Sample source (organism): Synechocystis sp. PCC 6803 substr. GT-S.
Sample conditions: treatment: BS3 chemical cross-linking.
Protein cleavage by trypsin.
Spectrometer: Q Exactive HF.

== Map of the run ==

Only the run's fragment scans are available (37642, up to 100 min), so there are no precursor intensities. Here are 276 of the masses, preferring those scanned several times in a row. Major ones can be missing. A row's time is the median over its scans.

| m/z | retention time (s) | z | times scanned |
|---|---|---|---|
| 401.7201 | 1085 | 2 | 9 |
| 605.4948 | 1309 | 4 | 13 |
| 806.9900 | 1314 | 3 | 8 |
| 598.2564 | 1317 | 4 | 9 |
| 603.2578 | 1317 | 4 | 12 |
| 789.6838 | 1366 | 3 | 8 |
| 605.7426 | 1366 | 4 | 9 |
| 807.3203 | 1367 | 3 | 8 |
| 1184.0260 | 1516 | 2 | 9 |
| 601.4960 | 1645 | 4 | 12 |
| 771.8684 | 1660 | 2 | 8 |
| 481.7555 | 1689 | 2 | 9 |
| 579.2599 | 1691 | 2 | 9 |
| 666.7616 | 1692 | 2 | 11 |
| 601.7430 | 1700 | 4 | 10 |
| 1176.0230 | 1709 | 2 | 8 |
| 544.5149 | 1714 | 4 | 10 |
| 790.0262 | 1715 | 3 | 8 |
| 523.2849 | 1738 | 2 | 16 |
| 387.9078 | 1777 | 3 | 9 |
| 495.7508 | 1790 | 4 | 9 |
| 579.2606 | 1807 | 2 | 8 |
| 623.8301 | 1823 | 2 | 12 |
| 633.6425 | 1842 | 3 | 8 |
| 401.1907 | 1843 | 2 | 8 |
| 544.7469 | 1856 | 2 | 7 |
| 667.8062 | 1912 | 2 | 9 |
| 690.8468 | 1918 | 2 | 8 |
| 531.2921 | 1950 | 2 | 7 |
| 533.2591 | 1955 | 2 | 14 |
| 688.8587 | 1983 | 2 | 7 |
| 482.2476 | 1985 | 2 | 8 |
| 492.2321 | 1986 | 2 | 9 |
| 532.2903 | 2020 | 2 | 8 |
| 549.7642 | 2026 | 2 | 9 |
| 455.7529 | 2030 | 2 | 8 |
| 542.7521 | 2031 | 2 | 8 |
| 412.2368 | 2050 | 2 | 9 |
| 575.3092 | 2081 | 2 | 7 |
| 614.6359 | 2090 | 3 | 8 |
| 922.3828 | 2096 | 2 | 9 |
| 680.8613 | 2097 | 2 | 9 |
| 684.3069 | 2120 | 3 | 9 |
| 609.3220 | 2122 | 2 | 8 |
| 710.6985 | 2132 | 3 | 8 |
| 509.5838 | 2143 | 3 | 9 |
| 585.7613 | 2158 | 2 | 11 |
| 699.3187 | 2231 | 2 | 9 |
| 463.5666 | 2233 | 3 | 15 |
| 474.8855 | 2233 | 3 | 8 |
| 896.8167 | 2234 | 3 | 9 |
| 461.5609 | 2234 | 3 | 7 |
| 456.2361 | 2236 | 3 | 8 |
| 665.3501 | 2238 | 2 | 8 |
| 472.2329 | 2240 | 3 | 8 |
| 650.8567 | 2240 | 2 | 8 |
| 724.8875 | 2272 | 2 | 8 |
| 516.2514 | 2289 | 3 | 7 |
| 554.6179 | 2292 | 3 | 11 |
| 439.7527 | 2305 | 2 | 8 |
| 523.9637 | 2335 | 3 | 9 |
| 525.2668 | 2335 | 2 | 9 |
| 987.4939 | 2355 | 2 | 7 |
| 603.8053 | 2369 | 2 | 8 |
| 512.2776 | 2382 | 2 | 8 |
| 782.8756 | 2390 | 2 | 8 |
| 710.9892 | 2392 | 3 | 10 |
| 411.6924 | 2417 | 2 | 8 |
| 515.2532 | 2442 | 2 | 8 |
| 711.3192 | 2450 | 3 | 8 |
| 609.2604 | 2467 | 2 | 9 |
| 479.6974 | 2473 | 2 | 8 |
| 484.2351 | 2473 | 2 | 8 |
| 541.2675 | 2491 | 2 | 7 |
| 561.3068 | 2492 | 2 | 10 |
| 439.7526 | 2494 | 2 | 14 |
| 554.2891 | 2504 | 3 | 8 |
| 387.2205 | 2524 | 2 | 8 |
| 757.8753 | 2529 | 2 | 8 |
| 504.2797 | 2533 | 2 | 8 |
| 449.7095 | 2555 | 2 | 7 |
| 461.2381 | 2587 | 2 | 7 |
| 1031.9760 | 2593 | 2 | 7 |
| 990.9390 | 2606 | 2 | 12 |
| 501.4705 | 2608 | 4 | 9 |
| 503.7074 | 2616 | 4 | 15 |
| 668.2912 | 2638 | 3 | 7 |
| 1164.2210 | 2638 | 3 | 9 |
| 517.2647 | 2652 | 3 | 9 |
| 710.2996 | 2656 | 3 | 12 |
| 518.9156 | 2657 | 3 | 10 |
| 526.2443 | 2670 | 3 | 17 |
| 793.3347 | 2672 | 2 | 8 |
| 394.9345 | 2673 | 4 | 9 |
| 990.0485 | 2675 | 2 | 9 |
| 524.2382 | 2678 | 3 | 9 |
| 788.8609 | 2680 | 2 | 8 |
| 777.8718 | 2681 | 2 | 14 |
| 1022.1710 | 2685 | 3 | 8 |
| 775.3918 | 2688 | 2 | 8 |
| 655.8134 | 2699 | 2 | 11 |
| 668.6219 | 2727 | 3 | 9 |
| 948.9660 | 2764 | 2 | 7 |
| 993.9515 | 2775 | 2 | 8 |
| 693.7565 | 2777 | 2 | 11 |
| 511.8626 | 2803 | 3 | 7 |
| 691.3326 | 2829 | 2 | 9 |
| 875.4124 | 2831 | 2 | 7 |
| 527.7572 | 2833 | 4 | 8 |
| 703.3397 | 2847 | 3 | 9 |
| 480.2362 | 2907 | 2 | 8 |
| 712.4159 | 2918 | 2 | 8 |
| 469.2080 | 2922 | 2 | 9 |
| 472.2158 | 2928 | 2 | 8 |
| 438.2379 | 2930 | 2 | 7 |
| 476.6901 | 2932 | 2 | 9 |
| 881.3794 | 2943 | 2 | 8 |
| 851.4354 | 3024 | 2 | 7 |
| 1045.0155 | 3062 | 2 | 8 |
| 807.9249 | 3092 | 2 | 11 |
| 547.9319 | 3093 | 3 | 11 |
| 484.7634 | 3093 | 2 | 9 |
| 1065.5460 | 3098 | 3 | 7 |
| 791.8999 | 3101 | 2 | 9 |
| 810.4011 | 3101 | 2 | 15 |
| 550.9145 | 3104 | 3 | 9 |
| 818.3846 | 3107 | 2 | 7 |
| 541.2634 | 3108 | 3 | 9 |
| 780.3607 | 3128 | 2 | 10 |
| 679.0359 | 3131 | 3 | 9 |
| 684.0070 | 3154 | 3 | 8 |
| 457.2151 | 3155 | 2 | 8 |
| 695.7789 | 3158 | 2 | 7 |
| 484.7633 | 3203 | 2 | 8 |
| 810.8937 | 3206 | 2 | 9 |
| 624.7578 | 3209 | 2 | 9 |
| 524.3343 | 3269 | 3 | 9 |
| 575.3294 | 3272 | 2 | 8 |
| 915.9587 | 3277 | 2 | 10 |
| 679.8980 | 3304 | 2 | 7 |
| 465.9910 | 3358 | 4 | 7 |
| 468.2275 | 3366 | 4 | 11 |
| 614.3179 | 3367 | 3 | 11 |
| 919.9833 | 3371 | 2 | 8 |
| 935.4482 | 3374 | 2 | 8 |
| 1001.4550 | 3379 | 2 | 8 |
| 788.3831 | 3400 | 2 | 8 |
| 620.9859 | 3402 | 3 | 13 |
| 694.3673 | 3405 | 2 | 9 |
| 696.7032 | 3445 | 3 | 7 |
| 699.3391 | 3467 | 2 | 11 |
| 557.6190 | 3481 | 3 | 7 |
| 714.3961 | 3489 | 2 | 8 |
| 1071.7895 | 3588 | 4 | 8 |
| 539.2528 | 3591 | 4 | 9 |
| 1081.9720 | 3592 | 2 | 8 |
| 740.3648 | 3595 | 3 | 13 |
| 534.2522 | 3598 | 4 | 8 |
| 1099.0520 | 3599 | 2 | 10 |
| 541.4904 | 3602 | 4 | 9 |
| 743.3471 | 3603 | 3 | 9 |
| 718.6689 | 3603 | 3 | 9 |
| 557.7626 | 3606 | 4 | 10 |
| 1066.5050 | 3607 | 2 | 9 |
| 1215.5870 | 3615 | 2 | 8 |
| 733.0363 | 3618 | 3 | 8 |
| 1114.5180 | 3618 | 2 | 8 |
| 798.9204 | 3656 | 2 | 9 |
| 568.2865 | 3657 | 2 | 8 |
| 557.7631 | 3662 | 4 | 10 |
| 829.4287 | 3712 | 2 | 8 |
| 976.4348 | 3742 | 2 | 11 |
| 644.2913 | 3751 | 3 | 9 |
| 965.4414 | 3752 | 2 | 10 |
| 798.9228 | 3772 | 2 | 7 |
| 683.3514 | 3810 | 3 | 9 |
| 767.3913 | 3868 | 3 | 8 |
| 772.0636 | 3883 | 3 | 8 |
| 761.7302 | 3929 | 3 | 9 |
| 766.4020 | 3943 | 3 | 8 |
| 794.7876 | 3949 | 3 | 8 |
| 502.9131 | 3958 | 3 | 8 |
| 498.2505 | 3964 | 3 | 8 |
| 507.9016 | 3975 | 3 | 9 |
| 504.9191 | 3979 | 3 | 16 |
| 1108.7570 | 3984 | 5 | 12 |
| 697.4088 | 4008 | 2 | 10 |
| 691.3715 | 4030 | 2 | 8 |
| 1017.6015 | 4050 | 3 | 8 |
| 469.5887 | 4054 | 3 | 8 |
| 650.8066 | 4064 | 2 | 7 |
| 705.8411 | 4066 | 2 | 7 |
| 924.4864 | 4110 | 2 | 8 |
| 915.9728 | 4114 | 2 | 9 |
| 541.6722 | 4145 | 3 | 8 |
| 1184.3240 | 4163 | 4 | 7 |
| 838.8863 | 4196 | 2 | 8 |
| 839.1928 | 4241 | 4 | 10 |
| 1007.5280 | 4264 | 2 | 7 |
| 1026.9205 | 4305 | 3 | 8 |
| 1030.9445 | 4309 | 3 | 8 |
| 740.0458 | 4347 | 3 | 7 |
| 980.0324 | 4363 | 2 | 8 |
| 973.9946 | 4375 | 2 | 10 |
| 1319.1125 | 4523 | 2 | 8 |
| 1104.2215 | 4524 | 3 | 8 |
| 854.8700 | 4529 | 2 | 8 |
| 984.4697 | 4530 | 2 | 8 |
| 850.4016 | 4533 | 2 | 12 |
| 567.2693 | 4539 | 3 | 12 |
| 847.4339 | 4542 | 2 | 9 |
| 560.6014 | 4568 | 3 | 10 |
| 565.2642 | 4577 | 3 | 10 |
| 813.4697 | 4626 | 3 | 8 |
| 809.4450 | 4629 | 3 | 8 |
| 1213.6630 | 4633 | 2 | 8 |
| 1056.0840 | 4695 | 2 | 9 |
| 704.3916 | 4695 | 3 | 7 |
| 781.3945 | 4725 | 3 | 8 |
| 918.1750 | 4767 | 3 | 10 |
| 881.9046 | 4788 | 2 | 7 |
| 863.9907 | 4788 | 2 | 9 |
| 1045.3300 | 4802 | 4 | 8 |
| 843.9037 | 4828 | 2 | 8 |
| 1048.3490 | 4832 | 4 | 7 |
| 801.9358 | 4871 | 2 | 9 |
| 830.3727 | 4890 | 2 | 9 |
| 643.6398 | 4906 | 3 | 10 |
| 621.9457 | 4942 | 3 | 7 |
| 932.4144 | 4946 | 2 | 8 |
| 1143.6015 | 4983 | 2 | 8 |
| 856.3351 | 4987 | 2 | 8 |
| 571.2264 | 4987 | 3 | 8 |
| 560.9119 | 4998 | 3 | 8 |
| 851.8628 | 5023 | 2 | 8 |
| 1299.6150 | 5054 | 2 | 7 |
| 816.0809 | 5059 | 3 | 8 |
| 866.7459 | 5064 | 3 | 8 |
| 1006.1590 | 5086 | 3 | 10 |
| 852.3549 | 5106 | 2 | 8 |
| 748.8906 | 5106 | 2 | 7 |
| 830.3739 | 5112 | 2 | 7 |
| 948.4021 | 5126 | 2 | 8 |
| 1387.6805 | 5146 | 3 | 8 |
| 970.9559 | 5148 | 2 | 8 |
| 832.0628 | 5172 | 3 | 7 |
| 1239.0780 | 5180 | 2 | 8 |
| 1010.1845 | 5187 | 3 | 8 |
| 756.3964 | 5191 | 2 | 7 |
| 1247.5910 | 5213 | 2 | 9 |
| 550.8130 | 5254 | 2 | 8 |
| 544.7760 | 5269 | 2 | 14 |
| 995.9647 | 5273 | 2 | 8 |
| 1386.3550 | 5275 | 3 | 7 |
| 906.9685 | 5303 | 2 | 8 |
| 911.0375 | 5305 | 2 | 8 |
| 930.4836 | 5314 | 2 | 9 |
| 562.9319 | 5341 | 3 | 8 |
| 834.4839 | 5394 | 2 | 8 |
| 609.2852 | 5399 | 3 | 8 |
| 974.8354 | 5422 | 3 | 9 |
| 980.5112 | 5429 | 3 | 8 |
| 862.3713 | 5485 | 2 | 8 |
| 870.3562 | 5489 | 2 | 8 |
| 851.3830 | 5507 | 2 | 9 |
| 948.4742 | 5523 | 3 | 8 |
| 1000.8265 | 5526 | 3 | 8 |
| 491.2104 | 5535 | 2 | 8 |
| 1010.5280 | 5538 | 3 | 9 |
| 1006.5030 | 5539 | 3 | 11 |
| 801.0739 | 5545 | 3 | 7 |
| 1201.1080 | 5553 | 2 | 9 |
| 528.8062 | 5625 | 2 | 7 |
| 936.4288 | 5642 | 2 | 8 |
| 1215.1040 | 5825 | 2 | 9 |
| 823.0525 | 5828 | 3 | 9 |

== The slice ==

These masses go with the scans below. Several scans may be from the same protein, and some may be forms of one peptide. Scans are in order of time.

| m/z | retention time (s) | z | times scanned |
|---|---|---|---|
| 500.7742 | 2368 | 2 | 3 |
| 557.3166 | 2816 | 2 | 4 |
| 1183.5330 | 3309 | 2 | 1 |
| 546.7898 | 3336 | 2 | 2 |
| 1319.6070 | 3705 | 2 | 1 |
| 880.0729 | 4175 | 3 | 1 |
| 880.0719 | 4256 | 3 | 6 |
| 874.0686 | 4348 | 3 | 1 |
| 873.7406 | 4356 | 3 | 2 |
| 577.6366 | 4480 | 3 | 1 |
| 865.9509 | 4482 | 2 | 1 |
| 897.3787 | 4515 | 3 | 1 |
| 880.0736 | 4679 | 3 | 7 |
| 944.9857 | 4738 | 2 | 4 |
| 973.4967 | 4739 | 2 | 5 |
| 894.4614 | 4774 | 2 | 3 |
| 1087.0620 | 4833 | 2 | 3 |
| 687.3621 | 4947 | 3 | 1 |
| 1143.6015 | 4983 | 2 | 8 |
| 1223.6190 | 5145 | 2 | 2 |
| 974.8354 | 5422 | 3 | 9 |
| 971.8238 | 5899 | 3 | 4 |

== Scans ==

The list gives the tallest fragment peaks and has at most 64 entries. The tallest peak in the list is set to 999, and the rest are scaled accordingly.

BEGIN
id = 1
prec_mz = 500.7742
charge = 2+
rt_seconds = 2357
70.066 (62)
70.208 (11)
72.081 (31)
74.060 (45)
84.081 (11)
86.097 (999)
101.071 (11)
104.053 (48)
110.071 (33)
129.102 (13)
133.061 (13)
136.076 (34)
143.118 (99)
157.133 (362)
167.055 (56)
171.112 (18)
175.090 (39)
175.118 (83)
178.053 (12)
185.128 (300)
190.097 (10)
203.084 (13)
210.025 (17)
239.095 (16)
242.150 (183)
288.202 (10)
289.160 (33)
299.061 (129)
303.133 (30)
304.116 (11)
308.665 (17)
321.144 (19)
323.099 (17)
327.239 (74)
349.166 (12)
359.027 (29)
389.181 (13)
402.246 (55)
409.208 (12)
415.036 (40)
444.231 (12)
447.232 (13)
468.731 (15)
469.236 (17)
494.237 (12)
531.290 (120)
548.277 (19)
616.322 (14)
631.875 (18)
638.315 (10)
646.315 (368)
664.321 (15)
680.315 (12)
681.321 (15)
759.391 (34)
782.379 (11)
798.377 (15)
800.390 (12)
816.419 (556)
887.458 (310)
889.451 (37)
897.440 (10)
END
Sequence: IAGIDEINR, near certain
Protein: C-phycocyanin alpha subunit (cpcA, Q54715)
Fragment assignments: 86.097 (imm. L/I); 816.419 (y7); 646.315 (y5); 157.133 (a2); 887.458 (y8); 185.128 (b2); 242.150 (b3); 531.290 (y4); 143.118 (GI-28 internal); 175.118 (y1); 402.246 (y3); 759.391 (y6); 289.160 (y2); 171.112 (GI internal); 444.231 (y8(2+))

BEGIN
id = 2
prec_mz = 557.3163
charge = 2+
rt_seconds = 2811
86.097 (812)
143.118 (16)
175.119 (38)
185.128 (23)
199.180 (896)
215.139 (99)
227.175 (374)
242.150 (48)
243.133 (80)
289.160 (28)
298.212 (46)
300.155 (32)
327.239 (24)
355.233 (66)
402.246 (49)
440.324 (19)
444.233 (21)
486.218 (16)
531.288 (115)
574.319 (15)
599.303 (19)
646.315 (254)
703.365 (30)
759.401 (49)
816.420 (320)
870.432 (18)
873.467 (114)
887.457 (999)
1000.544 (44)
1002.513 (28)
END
Against scan 1, this peptide measures about 113.08 Da heavier. Shared peaks include that scan's y2, y3, y4, y5, y6, y7, y8 and y8(2+). Moved by the same mass: that scan's b2 to 298.212 (b3 here), b3 to 355.233 (b4 here).
Sequence: LIAGIDEINR, near certain
Protein: C-phycocyanin alpha subunit (cpcA, Q54715)
Fragment assignments: 887.457 (y8); 199.180 (a2); 86.097 (imm. L/I); 227.175 (b2); 816.420 (y7); 646.315 (y5); 531.288 (y4); 215.139 (EI-28 internal); 243.133 (EI internal); 355.233 (b4); 402.246 (y3); 759.401 (y6); 242.150 (IAG internal); 298.212 (b3); 1000.544 (y9); 175.119 (y1); 289.160 (y2); 327.239 (a4); 185.128 (IA internal); 444.233 (y8(2+)); 870.432 (y8-17)

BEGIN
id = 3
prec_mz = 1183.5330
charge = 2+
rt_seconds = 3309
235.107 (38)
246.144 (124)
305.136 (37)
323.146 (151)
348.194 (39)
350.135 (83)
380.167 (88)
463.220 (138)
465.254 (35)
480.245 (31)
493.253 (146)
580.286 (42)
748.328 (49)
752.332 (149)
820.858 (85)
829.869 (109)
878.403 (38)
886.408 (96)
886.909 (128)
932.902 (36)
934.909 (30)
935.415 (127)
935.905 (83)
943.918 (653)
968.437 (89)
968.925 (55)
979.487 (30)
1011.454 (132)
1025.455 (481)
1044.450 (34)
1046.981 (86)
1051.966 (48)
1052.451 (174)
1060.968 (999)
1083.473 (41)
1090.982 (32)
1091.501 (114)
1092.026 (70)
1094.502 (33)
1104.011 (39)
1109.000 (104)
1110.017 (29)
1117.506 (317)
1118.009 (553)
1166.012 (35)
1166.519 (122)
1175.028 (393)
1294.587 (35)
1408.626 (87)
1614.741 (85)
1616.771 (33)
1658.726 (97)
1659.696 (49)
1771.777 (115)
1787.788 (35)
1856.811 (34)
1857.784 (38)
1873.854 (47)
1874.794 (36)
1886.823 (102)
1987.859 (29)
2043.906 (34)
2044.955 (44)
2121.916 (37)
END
Sequence: ANHGLSGDARDEANSYLDYAIN, near certain
Protein: C-phycocyanin alpha subunit (cpcA, Q54715)
Fragment assignments: 1060.968 (b20(2+)); 943.918 (b18(2+)); 1118.009 (b21(2+) 13C); 1025.455 (b19(2+)); 1175.028 (precursor-17(2+)); 1117.506 (b21(2+)); 1052.451 (b20-17(2+)); 323.146 (b3); 752.332 (b8); 493.253 (b5); 463.220 (y4-17); 886.909 (b17(2+) 13C); 935.415 (b18-17(2+)); 246.144 (y2); 1771.777 (b17); 829.869 (b16(2+)); 1109.000 (b21-17(2+)); 1886.823 (b18); 1658.726 (b16); 886.408 (b17(2+)); 380.167 (b4); 1408.626 (b14); 1614.741 (y14); 820.858 (b16-18(2+)); 350.135 (DYA internal); 748.328 (b15(2+)); 1051.966 (b20-18(2+)); 1873.854 (y17); 580.286 (b6); 348.194 (YAI internal); 235.107 (YA internal); 305.136 (b3-18); 465.254 (a5); 1294.587 (b13); 1856.811 (y17-17); 2043.906 (y19); 1094.502 (b11); 1090.982 (y20(2+)); 480.245 (y4); 979.487 (b10); 934.909 (b18-18(2+))

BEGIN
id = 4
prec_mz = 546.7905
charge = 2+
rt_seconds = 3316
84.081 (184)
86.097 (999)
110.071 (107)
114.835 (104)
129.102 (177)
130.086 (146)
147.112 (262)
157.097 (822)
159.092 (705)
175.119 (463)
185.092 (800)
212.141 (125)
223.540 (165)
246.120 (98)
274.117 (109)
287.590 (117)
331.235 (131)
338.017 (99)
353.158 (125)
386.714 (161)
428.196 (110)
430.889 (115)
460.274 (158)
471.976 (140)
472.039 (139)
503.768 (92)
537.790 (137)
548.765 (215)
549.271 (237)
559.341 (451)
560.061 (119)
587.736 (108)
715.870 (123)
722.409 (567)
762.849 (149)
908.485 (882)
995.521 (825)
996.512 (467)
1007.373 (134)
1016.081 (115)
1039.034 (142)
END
Sequence: PSWYVEALK, near certain
Protein: C-phycocyanin alpha subunit (cpcA, Q54715)
Fragment assignments: 86.097 (imm. L/I); 908.485 (y7); 995.521 (y8); 157.097 (a2); 185.092 (b2); 159.092 (imm. W); 722.409 (y6); 559.341 (y5); 147.112 (y1); 84.081 (imm. K-17); 129.102 (y1-18); 460.274 (y4); 130.086 (y1-17); 537.790 (precursor-18(2+)); 331.235 (y3); 353.158 (b3-18); 274.117 (SW internal)

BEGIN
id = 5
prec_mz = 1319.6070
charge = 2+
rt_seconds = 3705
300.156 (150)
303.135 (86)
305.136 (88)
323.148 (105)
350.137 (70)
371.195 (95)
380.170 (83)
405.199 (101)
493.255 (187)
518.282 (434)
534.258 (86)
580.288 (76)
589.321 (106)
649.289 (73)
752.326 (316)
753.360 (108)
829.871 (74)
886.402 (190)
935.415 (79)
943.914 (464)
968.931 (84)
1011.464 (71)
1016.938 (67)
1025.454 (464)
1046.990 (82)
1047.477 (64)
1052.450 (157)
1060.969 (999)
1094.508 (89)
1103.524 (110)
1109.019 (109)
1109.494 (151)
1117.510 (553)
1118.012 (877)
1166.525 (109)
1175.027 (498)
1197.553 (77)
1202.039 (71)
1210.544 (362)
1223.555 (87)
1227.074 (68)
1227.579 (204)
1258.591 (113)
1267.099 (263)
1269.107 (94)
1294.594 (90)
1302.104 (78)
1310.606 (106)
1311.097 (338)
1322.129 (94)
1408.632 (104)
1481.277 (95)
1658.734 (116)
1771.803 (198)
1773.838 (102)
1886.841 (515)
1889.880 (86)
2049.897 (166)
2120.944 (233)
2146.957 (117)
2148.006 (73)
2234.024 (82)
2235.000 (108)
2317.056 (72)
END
Against scan 3, this peptide measures about 272.15 Da heavier. The peaks in common include scan 3's b16(2+), b17, b17(2+), b18, b18(2+), b19(2+), b20(2+) and b21(2+). Moved by the same mass, divided by the ion's charge: scan 3's y2 to 518.282 (y5 here), y20(2+) to 1227.074 (y23(2+) here).
Sequence: ANHGLSGDARDEANSYLDYAIN[+0.9840]ALS, near certain
Protein: C-phycocyanin alpha subunit (cpcA, Q54715)
Fragment assignments: 1060.969 (b20(2+)); 1118.012 (b21(2+) 13C); 1117.510 (b21(2+)); 1886.841 (b18); 1175.027 (b22(2+)); 943.914 (b18(2+)); 1025.454 (b19(2+)); 518.282 (y5); 1210.544 (b23(2+)); 1311.097 (precursor-17(2+)); 752.326 (b8); 1267.099 (b24(2+)); 2120.944 (b20); 1771.803 (b17); 886.402 (b17(2+)); 493.255 (b5); 2049.897 (b19); 1052.450 (b20-17(2+)); 300.156 (AIN[+0.9840] internal); 1658.734 (b16); 1258.591 (b24-17(2+)); 1109.019 (b21-17(2+)); 1166.525 (b22-17(2+)); 589.321 (y6); 1310.606 (precursor-18(2+)); 323.148 (b3); 1408.632 (b14); 405.199 (y4); 371.195 (AIN[+0.9840]A internal); 1294.594 (b13); 1094.508 (b11); 305.136 (b3-18); 1223.555 (b12); 380.170 (b4); 2234.024 (b21); 935.415 (b18-17(2+)); 580.288 (b6); 829.871 (b16(2+)); 1202.039 (b23-17(2+)); 350.137 (DYA internal); 1227.074 (y23(2+)); 1016.938 (b19-17(2+))

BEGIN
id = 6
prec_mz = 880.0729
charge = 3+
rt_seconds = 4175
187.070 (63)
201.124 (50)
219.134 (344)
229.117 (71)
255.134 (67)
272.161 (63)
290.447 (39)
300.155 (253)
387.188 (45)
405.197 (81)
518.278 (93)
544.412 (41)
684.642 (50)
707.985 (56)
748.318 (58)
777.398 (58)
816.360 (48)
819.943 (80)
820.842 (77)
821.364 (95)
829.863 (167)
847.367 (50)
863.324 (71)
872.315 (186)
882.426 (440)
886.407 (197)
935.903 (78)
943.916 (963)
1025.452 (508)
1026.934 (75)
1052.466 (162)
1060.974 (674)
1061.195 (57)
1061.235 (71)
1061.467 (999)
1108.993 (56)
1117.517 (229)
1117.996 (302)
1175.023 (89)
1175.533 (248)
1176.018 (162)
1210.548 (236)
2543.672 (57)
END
The same neutral mass as scan 5, at another charge, but 8 min later. Recurring here: scan 5's b18(2+), b19(2+), b20(2+), b21(2+), b22(2+), b23(2+), y4 and y5.
Sequence: ANHGLSGDARDEANSYLDYAIN[+0.9840]ALS, very likely
Protein: C-phycocyanin alpha subunit (cpcA, Q54715)
Fragment assignments: 1061.467 (b20(2+) 13C); 943.916 (b18(2+)); 1060.974 (b20(2+)); 1025.452 (b19(2+)); 219.134 (y2); 300.155 (AIN[+0.9840] internal); 1210.548 (b23(2+)); 1117.517 (b21(2+)); 886.407 (b17(2+)); 829.863 (b16(2+)); 1052.466 (b20-17(2+)); 821.364 (b16-17(2+)); 518.278 (y5); 1175.023 (b22(2+)); 405.197 (y4); 820.842 (b16-18(2+)); 229.117 (LD internal); 187.070 (DA internal); 272.161 (y3-18); 748.318 (b15(2+)); 1108.993 (b21-17(2+)); 201.124 (y2-18); 387.188 (y4-18)

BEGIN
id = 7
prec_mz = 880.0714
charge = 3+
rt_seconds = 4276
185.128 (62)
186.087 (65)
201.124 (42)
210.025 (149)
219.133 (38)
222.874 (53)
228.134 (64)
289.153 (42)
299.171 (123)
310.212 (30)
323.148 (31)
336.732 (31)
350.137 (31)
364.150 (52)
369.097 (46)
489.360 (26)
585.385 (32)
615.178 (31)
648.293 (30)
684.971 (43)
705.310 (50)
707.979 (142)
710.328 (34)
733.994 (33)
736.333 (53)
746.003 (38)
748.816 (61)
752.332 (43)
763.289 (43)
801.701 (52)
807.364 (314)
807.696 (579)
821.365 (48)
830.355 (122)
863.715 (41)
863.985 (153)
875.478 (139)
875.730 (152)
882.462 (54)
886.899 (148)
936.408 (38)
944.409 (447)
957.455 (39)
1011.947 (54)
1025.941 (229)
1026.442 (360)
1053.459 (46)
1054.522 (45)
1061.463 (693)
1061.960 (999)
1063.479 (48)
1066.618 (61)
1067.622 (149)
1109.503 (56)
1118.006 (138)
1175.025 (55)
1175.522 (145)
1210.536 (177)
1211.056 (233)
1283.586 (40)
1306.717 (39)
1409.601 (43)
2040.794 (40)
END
Same precursor as scan 6, but 2 min later. A modification may sit on another residue here, which would move the fragments between the two sites. The peaks in common include that scan's b22(2+), b23(2+) and y2.
Sequence: ANHGLSGDARDEAN[+0.9840]SYLDYAINALS, very likely
Protein: C-phycocyanin alpha subunit (cpcA, Q54715)
Fragment assignments: 1061.960 (b20(2+) 13C); 1061.463 (b20(2+)); 944.409 (b18(2+)); 1026.442 (b19(2+) 13C); 1025.941 (b19(2+)); 1210.536 (b23(2+)); 886.899 (b17(2+)); 1175.522 (b22(2+) 13C); 1118.006 (b21(2+)); 299.171 (AIN internal); 830.355 (b16(2+)); 186.087 (b2); 748.816 (b15(2+)); 1109.503 (b21-17(2+)); 1175.025 (b22(2+)); 705.310 (b14(2+)); 752.332 (b8); 1409.601 (b14); 201.124 (y2-18); 219.133 (y2); 323.148 (b3); 350.137 (DYA internal)

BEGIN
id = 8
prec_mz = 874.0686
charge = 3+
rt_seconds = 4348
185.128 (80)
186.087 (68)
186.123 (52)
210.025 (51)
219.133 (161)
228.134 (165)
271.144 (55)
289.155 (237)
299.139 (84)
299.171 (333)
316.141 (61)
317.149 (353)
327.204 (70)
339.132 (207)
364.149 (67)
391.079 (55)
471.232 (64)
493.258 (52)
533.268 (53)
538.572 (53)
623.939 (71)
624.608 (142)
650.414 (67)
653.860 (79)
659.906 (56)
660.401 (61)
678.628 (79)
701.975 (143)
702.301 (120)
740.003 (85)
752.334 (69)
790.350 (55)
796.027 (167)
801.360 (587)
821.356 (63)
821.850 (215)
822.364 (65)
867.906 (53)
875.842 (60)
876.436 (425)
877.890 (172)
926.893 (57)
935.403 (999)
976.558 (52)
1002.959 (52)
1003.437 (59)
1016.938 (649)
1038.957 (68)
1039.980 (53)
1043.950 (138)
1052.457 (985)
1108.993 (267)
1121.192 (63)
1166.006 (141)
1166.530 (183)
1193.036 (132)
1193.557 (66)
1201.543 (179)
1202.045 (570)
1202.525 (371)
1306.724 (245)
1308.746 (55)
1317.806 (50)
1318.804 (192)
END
Sequence: ANHGLSGDARDEAN[-17.0265]SYLDYAINALS, long shot
Protein: C-phycocyanin alpha subunit (cpcA, Q54715), if the peptide is right
Fragment assignments: 935.403 (b18(2+)); 1052.457 (b20(2+)); 1016.938 (b19(2+)); 299.171 (AIN internal); 1108.993 (b21(2+)); 1201.543 (b23(2+)); 877.890 (b17(2+)); 219.133 (y2); 1166.006 (b22(2+)); 1043.950 (b20-17(2+)); 1193.036 (b23-17(2+)); 752.334 (b8); 186.087 (b2); 821.356 (b16(2+)); 926.893 (b18-17(2+)); 493.258 (b5)

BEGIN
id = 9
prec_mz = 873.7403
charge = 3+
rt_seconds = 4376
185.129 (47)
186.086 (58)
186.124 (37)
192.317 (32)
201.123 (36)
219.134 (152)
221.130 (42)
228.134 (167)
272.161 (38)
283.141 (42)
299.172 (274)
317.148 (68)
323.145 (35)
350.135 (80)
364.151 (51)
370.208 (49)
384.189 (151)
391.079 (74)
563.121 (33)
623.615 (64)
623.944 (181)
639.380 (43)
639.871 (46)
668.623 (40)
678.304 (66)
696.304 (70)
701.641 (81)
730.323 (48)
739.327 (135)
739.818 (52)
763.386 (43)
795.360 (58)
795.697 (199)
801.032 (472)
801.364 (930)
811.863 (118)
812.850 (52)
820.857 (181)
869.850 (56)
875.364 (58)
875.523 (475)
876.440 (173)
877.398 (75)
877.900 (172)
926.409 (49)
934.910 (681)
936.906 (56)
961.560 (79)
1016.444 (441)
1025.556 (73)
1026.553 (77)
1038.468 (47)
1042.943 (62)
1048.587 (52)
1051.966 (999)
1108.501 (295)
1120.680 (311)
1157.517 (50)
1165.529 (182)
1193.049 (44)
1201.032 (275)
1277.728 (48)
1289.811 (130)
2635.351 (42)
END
Sequence: ANHGLSGDARD[-18.0106]EANSYLDYAINALS, long shot / ANHGLSGD[-18.0106]ARDEANSYLDYAINALS, long shot
These differ only in where the modification sits.
Protein: C-phycocyanin alpha subunit (cpcA, Q54715), if the peptide is right
Fragment assignments under the best match: 1051.966 (b20(2+)); 934.910 (b18(2+)); 1016.444 (b19(2+)); 1108.501 (b21(2+)); 1201.032 (b23(2+)); 299.172 (AIN internal); 1165.529 (b22(2+)); 820.857 (b16(2+)); 228.134 (IN internal); 219.134 (y2); 739.327 (b15(2+)); 811.863 (b16-18(2+)); 350.135 (DYA internal); 877.398 (b17(2+)); 1042.943 (b20-18(2+)); 186.086 (b2); 926.409 (b18-17(2+)); 370.208 (AINA internal); 730.323 (b15-18(2+)); 185.129 (AI internal); 272.161 (y3-18); 201.123 (y2-18); 323.145 (b3)

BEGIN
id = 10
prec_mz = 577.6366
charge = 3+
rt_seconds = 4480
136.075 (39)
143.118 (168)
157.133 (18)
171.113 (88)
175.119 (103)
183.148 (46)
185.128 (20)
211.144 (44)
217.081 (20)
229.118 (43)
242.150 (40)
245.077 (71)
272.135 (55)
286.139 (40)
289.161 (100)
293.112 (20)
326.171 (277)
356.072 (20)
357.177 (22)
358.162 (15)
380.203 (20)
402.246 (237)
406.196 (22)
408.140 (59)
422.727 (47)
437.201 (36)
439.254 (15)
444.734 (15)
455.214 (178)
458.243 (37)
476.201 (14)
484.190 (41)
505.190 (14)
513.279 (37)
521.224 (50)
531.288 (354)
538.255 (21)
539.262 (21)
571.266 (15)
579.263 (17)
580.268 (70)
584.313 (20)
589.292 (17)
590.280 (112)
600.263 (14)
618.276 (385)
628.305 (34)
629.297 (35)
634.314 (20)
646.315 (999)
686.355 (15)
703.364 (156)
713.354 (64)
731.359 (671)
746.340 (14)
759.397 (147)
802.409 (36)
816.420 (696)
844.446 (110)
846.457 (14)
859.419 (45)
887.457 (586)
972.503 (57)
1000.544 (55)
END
Relative to scan 2, this peptide measures about 617.27 Da heavier. The peaks in common include that scan's y2, y3, y4, y5, y6, y7, y8 and y9. Shifted by that mass: scan 2's b2 to 844.446 (b7 here), b4 to 972.503 (b9 here).
Sequence: PLDEYLIAGIDEINR, near certain
Protein: C-phycocyanin alpha subunit (cpcA, Q54715)
Fragment assignments: 646.315 (y5); 816.420 (y7); 731.359 (b6); 887.457 (y8); 618.276 (b5); 531.288 (y4); 326.171 (b3); 402.246 (y3); 455.214 (b4); 143.118 (GI-28 internal); 703.364 (y12(2+)); 759.397 (y6); 590.280 (a5); 844.446 (b7); 175.119 (y1); 289.161 (y2); 171.113 (GI internal); 245.077 (DE internal); 713.354 (b6-18); 408.140 (DEY internal); 972.503 (b9); 1000.544 (y9); 272.135 (y2-17); 521.224 (LDEY internal); 183.148 (a2); 211.144 (b2); 229.118 (LD internal); 286.139 (GID internal); 242.150 (IAG internal); 136.075 (imm. Y); 513.279 (y4-18); 437.201 (b4-18); 628.305 (y5-18); 357.177 (EIN internal); 406.196 (EYL internal); 293.112 (EY internal); 217.081 (DE-28 internal); 185.128 (IA internal); 380.203 (y6(2+)); 157.133 (IA-28 internal); 358.162 (LDE internal); 600.263 (b5-18)

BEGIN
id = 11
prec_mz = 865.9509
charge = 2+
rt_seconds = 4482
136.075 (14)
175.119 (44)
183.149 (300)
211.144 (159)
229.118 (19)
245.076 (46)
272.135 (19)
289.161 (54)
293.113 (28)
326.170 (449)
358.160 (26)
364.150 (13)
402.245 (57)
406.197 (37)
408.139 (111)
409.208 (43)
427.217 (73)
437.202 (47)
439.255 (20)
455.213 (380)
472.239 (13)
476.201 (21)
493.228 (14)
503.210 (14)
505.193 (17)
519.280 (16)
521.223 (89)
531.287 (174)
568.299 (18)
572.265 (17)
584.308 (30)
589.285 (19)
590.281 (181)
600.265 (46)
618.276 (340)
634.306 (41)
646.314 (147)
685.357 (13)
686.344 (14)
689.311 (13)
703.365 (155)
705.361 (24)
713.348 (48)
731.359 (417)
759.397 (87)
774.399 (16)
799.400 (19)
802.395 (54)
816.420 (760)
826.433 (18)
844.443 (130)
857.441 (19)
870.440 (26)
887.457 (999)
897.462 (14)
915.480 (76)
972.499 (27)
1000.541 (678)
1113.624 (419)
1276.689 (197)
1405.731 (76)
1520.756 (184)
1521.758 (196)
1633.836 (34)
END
The same neutral mass as scan 10, in a different charge state and at about the same time. The peaks in common include that scan's y3, y4, y5, y6, y7, y8, y9 and y12(2+).
Sequence: PLDEYLIAGIDEINR, near certain
Protein: C-phycocyanin alpha subunit (cpcA, Q54715)
Fragment assignments: 887.457 (y8); 816.420 (y7); 1000.541 (y9); 326.170 (b3); 1113.624 (y10); 731.359 (b6); 455.213 (b4); 618.276 (b5); 183.149 (a2); 1276.689 (y11); 1521.758 (y13 13C); 1520.756 (y13); 590.281 (a5); 531.287 (y4); 211.144 (b2); 703.365 (y12(2+)); 646.314 (y5); 844.443 (b7); 408.139 (DEY internal); 521.223 (LDEY internal); 759.397 (y6); 915.480 (b8); 1405.731 (y12); 427.217 (a4); 402.245 (y3); 289.161 (y2); 713.348 (b6-18); 437.202 (b4-18); 245.076 (DE internal); 600.265 (b5-18); 175.119 (y1); 406.197 (EYL internal); 1633.836 (y14); 293.113 (EY internal); 972.499 (b9); 358.160 (LDE internal); 857.441 (precursor-17(2+)); 799.400 (y7-17); 272.135 (y2-17); 229.118 (LD internal); 826.433 (b7-18); 519.280 (EYLI internal); 136.075 (imm. Y); 897.462 (b8-18)

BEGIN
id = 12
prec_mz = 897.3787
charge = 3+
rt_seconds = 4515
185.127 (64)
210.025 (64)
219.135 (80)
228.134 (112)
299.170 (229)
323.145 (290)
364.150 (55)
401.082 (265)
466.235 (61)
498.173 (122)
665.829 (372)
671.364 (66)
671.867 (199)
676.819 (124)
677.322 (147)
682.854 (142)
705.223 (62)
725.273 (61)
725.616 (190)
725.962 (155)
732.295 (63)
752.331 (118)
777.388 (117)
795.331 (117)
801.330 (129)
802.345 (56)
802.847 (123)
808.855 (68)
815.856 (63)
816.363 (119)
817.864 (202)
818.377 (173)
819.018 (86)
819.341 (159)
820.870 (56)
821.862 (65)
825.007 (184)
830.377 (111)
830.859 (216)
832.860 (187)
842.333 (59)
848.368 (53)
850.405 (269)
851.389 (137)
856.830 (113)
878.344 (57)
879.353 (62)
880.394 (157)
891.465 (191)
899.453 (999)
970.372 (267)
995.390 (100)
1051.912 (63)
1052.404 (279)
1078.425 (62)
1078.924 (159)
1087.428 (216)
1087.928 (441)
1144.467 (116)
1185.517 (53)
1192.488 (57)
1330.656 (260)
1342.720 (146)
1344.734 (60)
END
Sequence: ANHGLSGDARDEANSYLDYAINALS with an iron(III) ion in place of three protons (+52.911 Da) (unlocalised), toss-up
Protein: C-phycocyanin alpha subunit (cpcA, Q54715), if the peptide is right
Fragment assignments: 1087.928 (b20(2+) 13C); 323.145 (b3); 970.372 (b18(2+)); 1087.428 (b20(2+)); 1078.924 (b20-17(2+)); 752.331 (b8); 219.135 (y2); 1051.912 (b19(2+)); 1078.425 (b20-18(2+)); 1192.488 (b22-17(2+))

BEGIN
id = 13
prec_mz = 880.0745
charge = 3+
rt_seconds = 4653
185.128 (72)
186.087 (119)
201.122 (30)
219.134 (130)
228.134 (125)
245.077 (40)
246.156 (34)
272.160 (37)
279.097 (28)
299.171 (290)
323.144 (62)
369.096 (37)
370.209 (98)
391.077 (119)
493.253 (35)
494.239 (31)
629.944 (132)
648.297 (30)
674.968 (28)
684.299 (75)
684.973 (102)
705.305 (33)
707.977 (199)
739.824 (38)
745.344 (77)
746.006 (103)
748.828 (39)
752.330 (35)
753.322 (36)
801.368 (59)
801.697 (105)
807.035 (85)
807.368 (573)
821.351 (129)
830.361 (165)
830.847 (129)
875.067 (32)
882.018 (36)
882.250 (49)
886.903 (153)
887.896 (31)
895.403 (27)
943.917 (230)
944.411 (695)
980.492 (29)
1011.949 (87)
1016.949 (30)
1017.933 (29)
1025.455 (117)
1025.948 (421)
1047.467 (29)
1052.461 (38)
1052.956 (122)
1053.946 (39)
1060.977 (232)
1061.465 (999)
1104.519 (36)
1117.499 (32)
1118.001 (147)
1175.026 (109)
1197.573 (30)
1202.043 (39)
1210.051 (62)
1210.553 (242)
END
Sequence: ANHGLSGDARDEAN[+0.9840]SYLDYAINALS, toss-up / AN[+0.9840]HGLSGDARDEANSYLDYAINALS, long shot
These differ only in where the modification sits.
Protein: C-phycocyanin alpha subunit (cpcA, Q54715), if the peptide is right
Fragment assignments under the best match: 1061.465 (b20(2+)); 944.411 (b18(2+)); 1025.948 (b19(2+)); 299.171 (AIN internal); 1210.553 (b23(2+)); 830.361 (b16(2+)); 886.903 (b17(2+)); 1118.001 (b21(2+)); 219.134 (y2); 821.351 (b16-18(2+)); 228.134 (IN internal); 1052.956 (b20-17(2+)); 186.087 (b2); 1175.026 (b22(2+)); 370.209 (AINA internal); 185.128 (AI internal); 323.144 (b3); 245.077 (DE internal); 748.828 (b15(2+)); 1202.043 (b23-17(2+)); 1052.461 (b20-18(2+)); 739.824 (b15-18(2+)); 272.160 (y3-18); 493.253 (b5); 752.330 (b8); 705.305 (b14(2+)); 201.122 (y2-18); 1016.949 (b19-18(2+)); 279.097 (DY internal)

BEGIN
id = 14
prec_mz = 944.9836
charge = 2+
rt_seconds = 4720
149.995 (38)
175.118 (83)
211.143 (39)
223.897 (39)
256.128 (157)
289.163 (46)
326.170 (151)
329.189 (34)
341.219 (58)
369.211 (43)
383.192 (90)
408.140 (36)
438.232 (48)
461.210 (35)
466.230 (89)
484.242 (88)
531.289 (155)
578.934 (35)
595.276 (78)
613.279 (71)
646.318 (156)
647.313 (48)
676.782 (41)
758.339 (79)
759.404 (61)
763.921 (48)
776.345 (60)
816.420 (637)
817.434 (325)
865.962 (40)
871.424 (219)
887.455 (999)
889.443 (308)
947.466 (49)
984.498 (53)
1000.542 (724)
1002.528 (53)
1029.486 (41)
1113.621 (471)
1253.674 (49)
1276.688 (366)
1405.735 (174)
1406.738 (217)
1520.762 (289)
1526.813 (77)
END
Compared with scan 10, the neutral mass is about 158.06 Da heavier. The peaks in common include scan 10's y1, y2, y4, y5, y6, y7, y8 and y9. Shifted by that mass: that scan's b2 to 369.211 (b4 here), b3 to 484.242 (b5 here), b4 to 613.279 (b6 here), b5 to 776.345 (b7 here), b6 to 889.443 (b8 here).
Sequence: TGPLDEYLIAGIDEINR, near certain
Protein: C-phycocyanin alpha subunit (cpcA, Q54715)
Fragment assignments: 887.455 (y8); 1000.542 (y9); 816.420 (y7); 1113.621 (y10); 1276.688 (y11); 817.434 (y14(2+)); 889.443 (b8); 1520.762 (y13); 871.424 (b8-18); 1406.738 (y12 13C); 1405.735 (y12); 256.128 (b3); 646.318 (y5); 531.289 (y4); 326.170 (PLD internal); 383.192 (GPLD internal); 466.230 (b5-18); 484.242 (b5); 175.118 (y1); 758.339 (b7-18); 595.276 (b6-18); 613.279 (b6); 759.404 (y6); 776.345 (b7); 341.219 (a4); 984.498 (b9-18); 1002.528 (b9); 289.163 (y2); 369.211 (b4); 865.962 (y15(2+)); 211.143 (PL internal); 408.140 (DEY internal)

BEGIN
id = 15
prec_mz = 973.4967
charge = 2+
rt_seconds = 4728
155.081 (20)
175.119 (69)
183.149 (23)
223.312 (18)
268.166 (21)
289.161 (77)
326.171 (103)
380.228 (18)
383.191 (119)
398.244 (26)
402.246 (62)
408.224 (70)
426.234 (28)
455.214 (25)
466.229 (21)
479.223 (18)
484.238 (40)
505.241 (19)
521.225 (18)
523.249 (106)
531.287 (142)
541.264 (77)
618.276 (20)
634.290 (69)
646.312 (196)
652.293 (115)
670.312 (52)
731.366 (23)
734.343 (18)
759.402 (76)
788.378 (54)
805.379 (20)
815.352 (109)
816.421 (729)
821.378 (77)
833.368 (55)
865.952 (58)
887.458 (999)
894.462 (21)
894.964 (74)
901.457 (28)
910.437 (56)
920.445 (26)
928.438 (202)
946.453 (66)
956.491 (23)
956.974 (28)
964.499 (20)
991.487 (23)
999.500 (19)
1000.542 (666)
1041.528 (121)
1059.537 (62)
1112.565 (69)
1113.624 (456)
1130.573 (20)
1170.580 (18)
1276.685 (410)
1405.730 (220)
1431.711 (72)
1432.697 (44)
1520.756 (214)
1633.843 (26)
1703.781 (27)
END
Relative to scan 14, this peptide measures about 57.03 Da heavier. The peaks in common include that scan's y7, y8, y9, y10, y11, y12, y13 and y15(2+). Moved by the same mass: that scan's b4 to 426.234 (b5 here), b5 to 541.264 (b6 here), b7 to 833.368 (b8 here), b8 to 946.453 (b9 here), b9 to 1059.537 (b10 here).
Sequence: GTGPLDEYLIAGIDEINR, near certain
Protein: C-phycocyanin alpha subunit (cpcA, Q54715)
Fragment assignments: 887.458 (y8); 816.421 (y7); 1000.542 (y9); 1113.624 (y10); 1276.685 (y11); 1405.730 (y12); 1520.756 (y13); 928.438 (b9-18); 646.312 (y5); 531.287 (y4); 1041.528 (b10-18); 383.191 (GPLD internal); 652.293 (b7-18); 815.352 (b8-18); 523.249 (b6-18); 326.171 (PLD internal); 289.161 (y2); 541.264 (b6); 759.402 (y6); 408.224 (b5-18); 1112.565 (b11-18); 175.119 (y1); 946.453 (b9); 1059.537 (b10); 402.246 (y3); 865.952 (y15(2+)); 833.368 (b8); 426.234 (b5); 1633.843 (y14); 455.214 (PLDE internal); 731.366 (PLDEYL internal); 268.166 (GPL internal); 894.462 (y16(2+)); 964.499 (precursor-18(2+)); 618.276 (PLDEY internal); 155.081 (GP internal); 1130.573 (b11); 521.225 (LDEY internal)

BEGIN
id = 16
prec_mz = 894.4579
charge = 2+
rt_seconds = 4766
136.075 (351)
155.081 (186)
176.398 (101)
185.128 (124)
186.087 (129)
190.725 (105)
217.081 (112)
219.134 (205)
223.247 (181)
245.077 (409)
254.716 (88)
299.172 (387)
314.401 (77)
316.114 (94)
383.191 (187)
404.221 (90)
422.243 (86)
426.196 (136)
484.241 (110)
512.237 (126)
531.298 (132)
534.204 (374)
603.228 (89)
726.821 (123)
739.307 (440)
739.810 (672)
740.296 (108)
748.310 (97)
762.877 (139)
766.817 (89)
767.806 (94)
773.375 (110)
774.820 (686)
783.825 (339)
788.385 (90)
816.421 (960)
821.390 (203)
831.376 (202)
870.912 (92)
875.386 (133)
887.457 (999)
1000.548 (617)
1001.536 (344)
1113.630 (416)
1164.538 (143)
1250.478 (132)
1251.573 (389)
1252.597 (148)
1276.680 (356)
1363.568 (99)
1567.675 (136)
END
Against scan 10, this peptide measures about 57.01 Da heavier. The peaks in common include that scan's y4, y7, y8 and y9. Shifted by that mass: scan 10's b3 to 383.191 (b4 here), b4 to 512.237 (b5 here), b6 to 788.385 (b7 here).
Sequence: GPLDEYLIAGIDEINR, near certain
Protein: C-phycocyanin alpha subunit (cpcA, Q54715)
Fragment assignments: 887.457 (y8); 816.421 (y7); 1000.548 (y9); 1113.630 (y10); 1276.680 (y11); 136.075 (imm. Y); 383.191 (b4); 155.081 (b2); 531.298 (y4); 512.237 (b5); 484.241 (a5); 788.385 (b7)

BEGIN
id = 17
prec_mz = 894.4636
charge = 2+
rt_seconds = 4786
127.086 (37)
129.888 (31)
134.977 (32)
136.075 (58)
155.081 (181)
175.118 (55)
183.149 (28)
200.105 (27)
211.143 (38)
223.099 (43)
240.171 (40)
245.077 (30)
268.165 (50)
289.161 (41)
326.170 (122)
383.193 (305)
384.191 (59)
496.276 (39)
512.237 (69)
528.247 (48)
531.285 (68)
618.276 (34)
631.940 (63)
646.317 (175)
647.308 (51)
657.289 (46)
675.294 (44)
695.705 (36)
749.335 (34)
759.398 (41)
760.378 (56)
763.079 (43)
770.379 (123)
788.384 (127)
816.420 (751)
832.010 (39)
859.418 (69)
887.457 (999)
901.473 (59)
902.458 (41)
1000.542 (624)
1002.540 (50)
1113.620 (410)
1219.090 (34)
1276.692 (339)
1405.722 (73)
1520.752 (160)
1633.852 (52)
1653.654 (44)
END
The same precursor as scan 16 and at about the same time. Recurring here: scan 16's b5, b7, y4, y7, y8, y9, y10 and y11.
Sequence: GPLDEYLIAGIDEINR, near certain
Protein: C-phycocyanin alpha subunit (cpcA, Q54715)
Fragment assignments: 887.457 (y8); 816.420 (y7); 1000.542 (y9); 1113.620 (y10); 1276.692 (y11); 383.193 (b4); 155.081 (b2); 646.317 (y5); 1520.752 (y13); 788.384 (b7); 770.379 (b7-18); 326.170 (PLD internal); 1405.722 (y12); 512.237 (b5); 531.285 (y4); 901.473 (b8); 136.075 (imm. Y); 175.118 (y1); 1633.852 (y14); 268.165 (b3); 657.289 (b6-18); 675.294 (b6); 759.398 (y6); 289.161 (y2); 240.171 (a3); 211.143 (PL internal); 127.086 (a2); 618.276 (PLDEY internal); 245.077 (DE internal); 183.149 (PL-28 internal)

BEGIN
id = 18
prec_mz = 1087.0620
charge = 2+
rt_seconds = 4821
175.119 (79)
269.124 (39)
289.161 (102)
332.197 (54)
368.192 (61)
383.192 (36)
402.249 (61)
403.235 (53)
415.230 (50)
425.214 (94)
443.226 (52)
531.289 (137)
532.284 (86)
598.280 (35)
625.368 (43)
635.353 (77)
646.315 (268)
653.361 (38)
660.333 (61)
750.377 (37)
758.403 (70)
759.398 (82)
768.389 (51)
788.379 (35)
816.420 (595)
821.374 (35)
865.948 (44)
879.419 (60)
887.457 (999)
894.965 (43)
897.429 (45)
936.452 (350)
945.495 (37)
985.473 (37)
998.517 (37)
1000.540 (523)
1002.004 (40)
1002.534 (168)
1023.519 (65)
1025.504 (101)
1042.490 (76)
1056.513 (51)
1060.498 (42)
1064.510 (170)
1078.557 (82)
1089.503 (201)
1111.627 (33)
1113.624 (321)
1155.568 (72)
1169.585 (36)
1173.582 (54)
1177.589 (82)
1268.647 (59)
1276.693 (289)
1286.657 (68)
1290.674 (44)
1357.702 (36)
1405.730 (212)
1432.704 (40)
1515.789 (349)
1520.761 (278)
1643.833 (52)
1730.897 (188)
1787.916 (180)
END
Relative to scan 15, this peptide measures about 227.13 Da heavier. Recurring here: scan 15's y7, y8, y9, y10, y11, y12, y13 and y15(2+). Moved by the same mass: scan 15's b5 to 653.361 (b8 here), b6 to 768.389 (b9 here), b8 to 1060.498 (b11 here), b9 to 1173.582 (b12 here), b10 to 1286.657 (b13 here).
Sequence: VAGGTGPLDEYLIAGIDEINR, near certain
Protein: C-phycocyanin alpha subunit (cpcA, Q54715)
Fragment assignments: 887.457 (y8); 816.420 (y7); 1000.540 (y9); 1113.624 (y10); 1276.693 (y11); 1520.761 (y13); 646.315 (y5); 1405.730 (y12); 1730.897 (y15); 1787.916 (y16); 531.289 (y4); 289.161 (y2); 425.214 (b6-18); 1078.557 (precursor-17(2+)); 759.398 (y6); 175.119 (y1); 635.353 (b8-18); 1042.490 (b11-18); 1155.568 (b12-18); 1286.657 (b13); 402.249 (y3); 368.192 (b5-18); 879.419 (b10-18); 1268.647 (b13-18); 1173.582 (b12); 443.226 (b6); 768.389 (b9); 415.230 (a6); 897.429 (b10); 865.948 (y15(2+)); 625.368 (a8); 1060.498 (b11); 1002.004 (y19(2+)); 653.361 (b8); 750.377 (b9-18); 1357.702 (b14); 383.192 (GPLD internal)

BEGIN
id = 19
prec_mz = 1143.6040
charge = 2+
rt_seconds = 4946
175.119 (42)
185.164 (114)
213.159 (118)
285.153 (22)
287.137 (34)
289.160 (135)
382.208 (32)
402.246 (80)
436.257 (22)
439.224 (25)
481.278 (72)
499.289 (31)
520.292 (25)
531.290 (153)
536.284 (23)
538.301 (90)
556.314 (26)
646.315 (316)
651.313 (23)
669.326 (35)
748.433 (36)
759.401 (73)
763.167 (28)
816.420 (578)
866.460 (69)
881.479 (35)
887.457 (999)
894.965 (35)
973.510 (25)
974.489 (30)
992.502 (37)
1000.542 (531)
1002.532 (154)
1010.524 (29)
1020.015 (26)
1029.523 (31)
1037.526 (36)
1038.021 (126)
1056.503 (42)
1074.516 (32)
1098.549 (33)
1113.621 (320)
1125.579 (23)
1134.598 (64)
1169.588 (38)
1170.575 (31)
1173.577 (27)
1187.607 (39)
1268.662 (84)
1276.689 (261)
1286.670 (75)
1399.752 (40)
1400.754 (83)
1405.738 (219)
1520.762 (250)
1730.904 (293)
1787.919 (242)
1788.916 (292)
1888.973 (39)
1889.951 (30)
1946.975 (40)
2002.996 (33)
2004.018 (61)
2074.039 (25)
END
Relative to scan 18, the neutral mass is about 113.08 Da heavier. Shared peaks include that scan's y8, y9, y10, y11, y12, y13, y15 and y16. Moved by the same mass: that scan's b6 to 556.314 (b7 here), b9 to 881.479 (b10 here), b10 to 1010.524 (b11 here), b11 to 1173.577 (b12 here), b12 to 1286.670 (b13 here).
Sequence: LVAGGTGPLDEYLIAGIDEINR, near certain
Protein: C-phycocyanin alpha subunit (cpcA, Q54715)
Fragment assignments: 887.457 (y8); 816.420 (y7); 1000.542 (y9); 1113.621 (y10); 646.315 (y5); 1730.904 (y15); 1788.916 (y16 13C); 1276.689 (y11); 1520.762 (y13); 1787.919 (y16); 1405.738 (y12); 531.290 (y4); 289.160 (y2); 213.159 (b2); 185.164 (a2); 538.301 (b7-18); 1268.662 (b13-18); 402.246 (y3); 1286.670 (b13); 759.401 (y6); 481.278 (b6-18); 1134.598 (precursor-18(2+)); 175.119 (y1); 1399.752 (b14); 1888.973 (y17); 992.502 (b11-18); 748.433 (b9-18); 1037.526 (y20(2+)); 881.479 (b10); 287.137 (AGGT internal); 2002.996 (y19); 499.289 (b6); 1010.524 (b11); 1173.577 (b12); 556.314 (b7); 2074.039 (y20); 973.510 (y18(2+))

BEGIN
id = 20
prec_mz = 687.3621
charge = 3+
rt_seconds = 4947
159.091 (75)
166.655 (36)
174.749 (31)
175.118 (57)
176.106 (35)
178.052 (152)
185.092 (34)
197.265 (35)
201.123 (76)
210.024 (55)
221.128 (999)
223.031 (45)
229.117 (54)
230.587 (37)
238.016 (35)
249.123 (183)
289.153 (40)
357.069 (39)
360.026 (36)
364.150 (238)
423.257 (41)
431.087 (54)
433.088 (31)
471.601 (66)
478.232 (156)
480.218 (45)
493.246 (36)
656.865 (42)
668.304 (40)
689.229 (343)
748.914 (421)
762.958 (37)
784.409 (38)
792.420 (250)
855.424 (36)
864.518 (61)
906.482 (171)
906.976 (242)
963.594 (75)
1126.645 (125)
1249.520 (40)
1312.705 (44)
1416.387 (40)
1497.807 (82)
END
Sequence: TFDLSPSWYVEALKYIK, near certain
Protein: C-phycocyanin alpha subunit (cpcA, Q54715)
Fragment assignments: 221.128 (a2); 748.914 (y12(2+)); 792.420 (y13(2+)); 906.976 (y15(2+) 13C); 364.150 (b3); 249.123 (b2); 906.482 (y15(2+)); 1126.645 (y9); 201.123 (LS internal); 963.594 (y8); 159.091 (imm. W); 864.518 (y7); 229.117 (DL internal); 656.865 (y10(2+)); 423.257 (y3); 185.092 (SP internal)

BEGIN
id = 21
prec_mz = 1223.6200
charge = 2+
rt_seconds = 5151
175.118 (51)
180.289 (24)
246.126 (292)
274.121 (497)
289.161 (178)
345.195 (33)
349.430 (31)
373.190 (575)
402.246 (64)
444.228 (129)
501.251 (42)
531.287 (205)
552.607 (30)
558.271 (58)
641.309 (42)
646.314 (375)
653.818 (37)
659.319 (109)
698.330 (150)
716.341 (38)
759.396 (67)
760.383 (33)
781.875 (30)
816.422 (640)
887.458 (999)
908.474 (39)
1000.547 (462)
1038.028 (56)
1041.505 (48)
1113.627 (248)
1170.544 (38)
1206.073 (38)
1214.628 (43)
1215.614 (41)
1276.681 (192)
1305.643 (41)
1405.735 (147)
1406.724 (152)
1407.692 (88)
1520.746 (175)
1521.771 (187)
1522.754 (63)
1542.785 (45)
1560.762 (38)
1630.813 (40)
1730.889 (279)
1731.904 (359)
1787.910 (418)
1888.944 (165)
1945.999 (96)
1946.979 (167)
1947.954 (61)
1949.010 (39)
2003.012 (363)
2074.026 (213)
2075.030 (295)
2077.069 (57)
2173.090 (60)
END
Compared with scan 19, this peptide measures about 160.03 Da heavier. Recurring here: scan 19's y11, y12, y13, y15, y16, y17, y19 and y20. Moved by the same mass: that scan's b2 to 373.190 (b3 here), b6 to 659.319 (b7 here), b7 to 716.341 (b8 here), b10 to 1041.505 (b11 here), b11 to 1170.544 (b12 here).
Sequence: C[+57.0215]LVAGGTGPLDEYLIAGIDEINR, near certain
Protein: C-phycocyanin alpha subunit (cpcA, Q54715)
Fragment assignments: 887.458 (y8); 816.422 (y7); 373.190 (b3); 274.121 (b2); 1000.547 (y9); 1787.910 (y16); 646.314 (y5); 2003.012 (y19); 1731.904 (y15 13C); 2075.030 (y20 13C); 246.126 (a2); 1730.889 (y15); 1113.627 (y10); 2074.026 (y20); 531.287 (y4); 1276.681 (y11); 289.161 (y2); 1520.746 (y13); 1888.944 (y17); 698.330 (b8-18); 1405.735 (y12); 444.228 (b4); 659.319 (b7); 1945.999 (y18); 759.396 (y6); 402.246 (y3); 2173.090 (y21); 558.271 (b6); 175.118 (y1); 1041.505 (b11); 1214.628 (precursor-18(2+)); 641.309 (b7-18); 501.251 (b5); 1630.813 (b16); 908.474 (b10-18); 716.341 (b8); 1170.544 (b12); 345.195 (a3)

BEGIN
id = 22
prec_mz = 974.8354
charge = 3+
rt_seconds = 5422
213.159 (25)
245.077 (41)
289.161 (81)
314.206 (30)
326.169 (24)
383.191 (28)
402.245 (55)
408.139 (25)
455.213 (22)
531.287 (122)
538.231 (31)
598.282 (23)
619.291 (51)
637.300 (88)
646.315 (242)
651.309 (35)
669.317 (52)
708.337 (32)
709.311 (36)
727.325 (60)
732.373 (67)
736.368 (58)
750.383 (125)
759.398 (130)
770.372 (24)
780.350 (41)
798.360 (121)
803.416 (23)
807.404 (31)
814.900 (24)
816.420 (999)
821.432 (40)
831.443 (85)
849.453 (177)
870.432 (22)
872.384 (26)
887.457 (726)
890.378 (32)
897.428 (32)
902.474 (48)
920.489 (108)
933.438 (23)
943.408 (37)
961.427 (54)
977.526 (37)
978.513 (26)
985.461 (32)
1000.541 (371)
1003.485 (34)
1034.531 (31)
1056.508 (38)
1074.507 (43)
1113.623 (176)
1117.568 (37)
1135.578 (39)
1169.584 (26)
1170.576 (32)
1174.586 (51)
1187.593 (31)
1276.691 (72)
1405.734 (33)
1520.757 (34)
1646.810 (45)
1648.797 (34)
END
Relative to scan 21, the neutral mass is about 476.26 Da heavier. Shared peaks include scan 21's y6, y7, y8, y9, y10, y11, y12 and y13. Moved by the same mass: that scan's b2 to 750.383 (b6 here), b3 to 849.453 (b7 here), b4 to 920.489 (b8 here), b6 to 1034.531 (b10 here), b7 to 1135.578 (b11 here).
Sequence: IVTYC[+57.0215]LVAGGTGPLDEYLIAGIDEINR, near certain
Protein: C-phycocyanin alpha subunit (cpcA, Q54715)
Fragment assignments: 816.420 (y7); 887.457 (y8); 1000.541 (y9); 646.315 (y5); 849.453 (b7); 1113.623 (y10); 759.398 (y6); 750.383 (b6); 531.287 (y4); 920.489 (b8); 637.300 (b5); 831.443 (b7-18); 289.161 (y2); 1276.691 (y11); 732.373 (b6-18); 402.245 (y3); 1174.586 (b12-18); 619.291 (b5-18); 902.474 (b8-18); 1646.810 (b16); 245.077 (DE internal); 1135.578 (b11); 1117.568 (b11-18); 1520.757 (y13); 1405.734 (y12); 1034.531 (b10); 538.231 (TYC[+57.0215]L internal); 314.206 (b3); 383.191 (GPLD internal); 213.159 (b2); 408.139 (DEY internal); 326.169 (PLD internal); 455.213 (PLDE internal); 870.432 (y8-17)

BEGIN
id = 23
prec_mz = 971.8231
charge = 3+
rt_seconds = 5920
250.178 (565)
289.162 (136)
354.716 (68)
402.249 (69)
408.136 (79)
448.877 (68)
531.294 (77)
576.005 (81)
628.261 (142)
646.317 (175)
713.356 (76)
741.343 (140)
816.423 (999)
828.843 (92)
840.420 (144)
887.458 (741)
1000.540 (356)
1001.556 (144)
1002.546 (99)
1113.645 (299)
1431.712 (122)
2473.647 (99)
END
Sequence: IVTYC[+47.9847]LVAGGTGPLDEYLIAGIDEINR, long shot
Protein: C-phycocyanin alpha subunit (cpcA, Q54715), if the peptide is right
Fragment assignments: 816.423 (y7); 887.458 (y8); 1000.540 (y9); 1113.645 (y10); 646.317 (y5); 840.420 (b7); 628.261 (b5); 741.343 (b6); 289.162 (y2); 531.294 (y4); 713.356 (a6); 402.249 (y3)

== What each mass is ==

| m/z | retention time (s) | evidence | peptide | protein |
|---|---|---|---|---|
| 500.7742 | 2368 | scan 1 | IAGIDEINR | cpcA |
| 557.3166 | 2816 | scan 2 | LIAGIDEINR | cpcA |
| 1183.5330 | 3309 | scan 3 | ANHGLSGDARDEANSYLDYAIN | cpcA |
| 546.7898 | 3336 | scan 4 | PSWYVEALK | cpcA |
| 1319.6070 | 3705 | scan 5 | ANHGLSGDARDEANSYLDYAIN[+0.9840]ALS | cpcA |
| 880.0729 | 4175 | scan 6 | ANHGLSGDARDEANSYLDYAIN[+0.9840]ALS | cpcA |
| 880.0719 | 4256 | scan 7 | ANHGLSGDARDEAN[+0.9840]SYLDYAINALS | cpcA |
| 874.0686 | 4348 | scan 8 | ANHGLSGDARDEAN[-17.0265]SYLDYAINALS (only a guess) | cpcA, if the peptide is right |
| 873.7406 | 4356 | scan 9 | ANHGLSGDARD[-18.0106]EANSYLDYAINALS (only a guess) | cpcA, if the peptide is right |
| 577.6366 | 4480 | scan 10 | PLDEYLIAGIDEINR | cpcA |
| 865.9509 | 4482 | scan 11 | PLDEYLIAGIDEINR | cpcA |
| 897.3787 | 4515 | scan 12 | ANHGLSGDARDEANSYLDYAINALS plus an iron(III) ion in place of three protons (+52.911 Da), site not determined (only a guess) | cpcA, if the peptide is right |
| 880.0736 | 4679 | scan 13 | ANHGLSGDARDEAN[+0.9840]SYLDYAINALS (only a guess) | cpcA, if the peptide is right |
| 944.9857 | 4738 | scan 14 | TGPLDEYLIAGIDEINR | cpcA |
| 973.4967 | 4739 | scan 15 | GTGPLDEYLIAGIDEINR | cpcA |
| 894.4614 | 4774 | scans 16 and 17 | GPLDEYLIAGIDEINR | cpcA |
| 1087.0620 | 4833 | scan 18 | VAGGTGPLDEYLIAGIDEINR | cpcA |
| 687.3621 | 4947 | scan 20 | TFDLSPSWYVEALKYIK | cpcA |
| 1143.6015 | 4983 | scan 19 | LVAGGTGPLDEYLIAGIDEINR | cpcA |
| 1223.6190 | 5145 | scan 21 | C[+57.0215]LVAGGTGPLDEYLIAGIDEINR | cpcA |
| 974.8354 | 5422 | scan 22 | IVTYC[+57.0215]LVAGGTGPLDEYLIAGIDEINR | cpcA |
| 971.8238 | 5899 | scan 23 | IVTYC[+47.9847]LVAGGTGPLDEYLIAGIDEINR (only a guess) | cpcA, if the peptide is right |

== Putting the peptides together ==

- Scans 1, 2, 3, 4, 5, 6, 7, 10, 11, 14, 15, 16, 17, 18, 19, 20, 21 and 22: 14 peptides of C-phycocyanin alpha subunit (cpcA, Q54715). These scans cover residues 94-162 of its 162 residues. Scans 8, 9, 12, 13 and 23 may belong here too.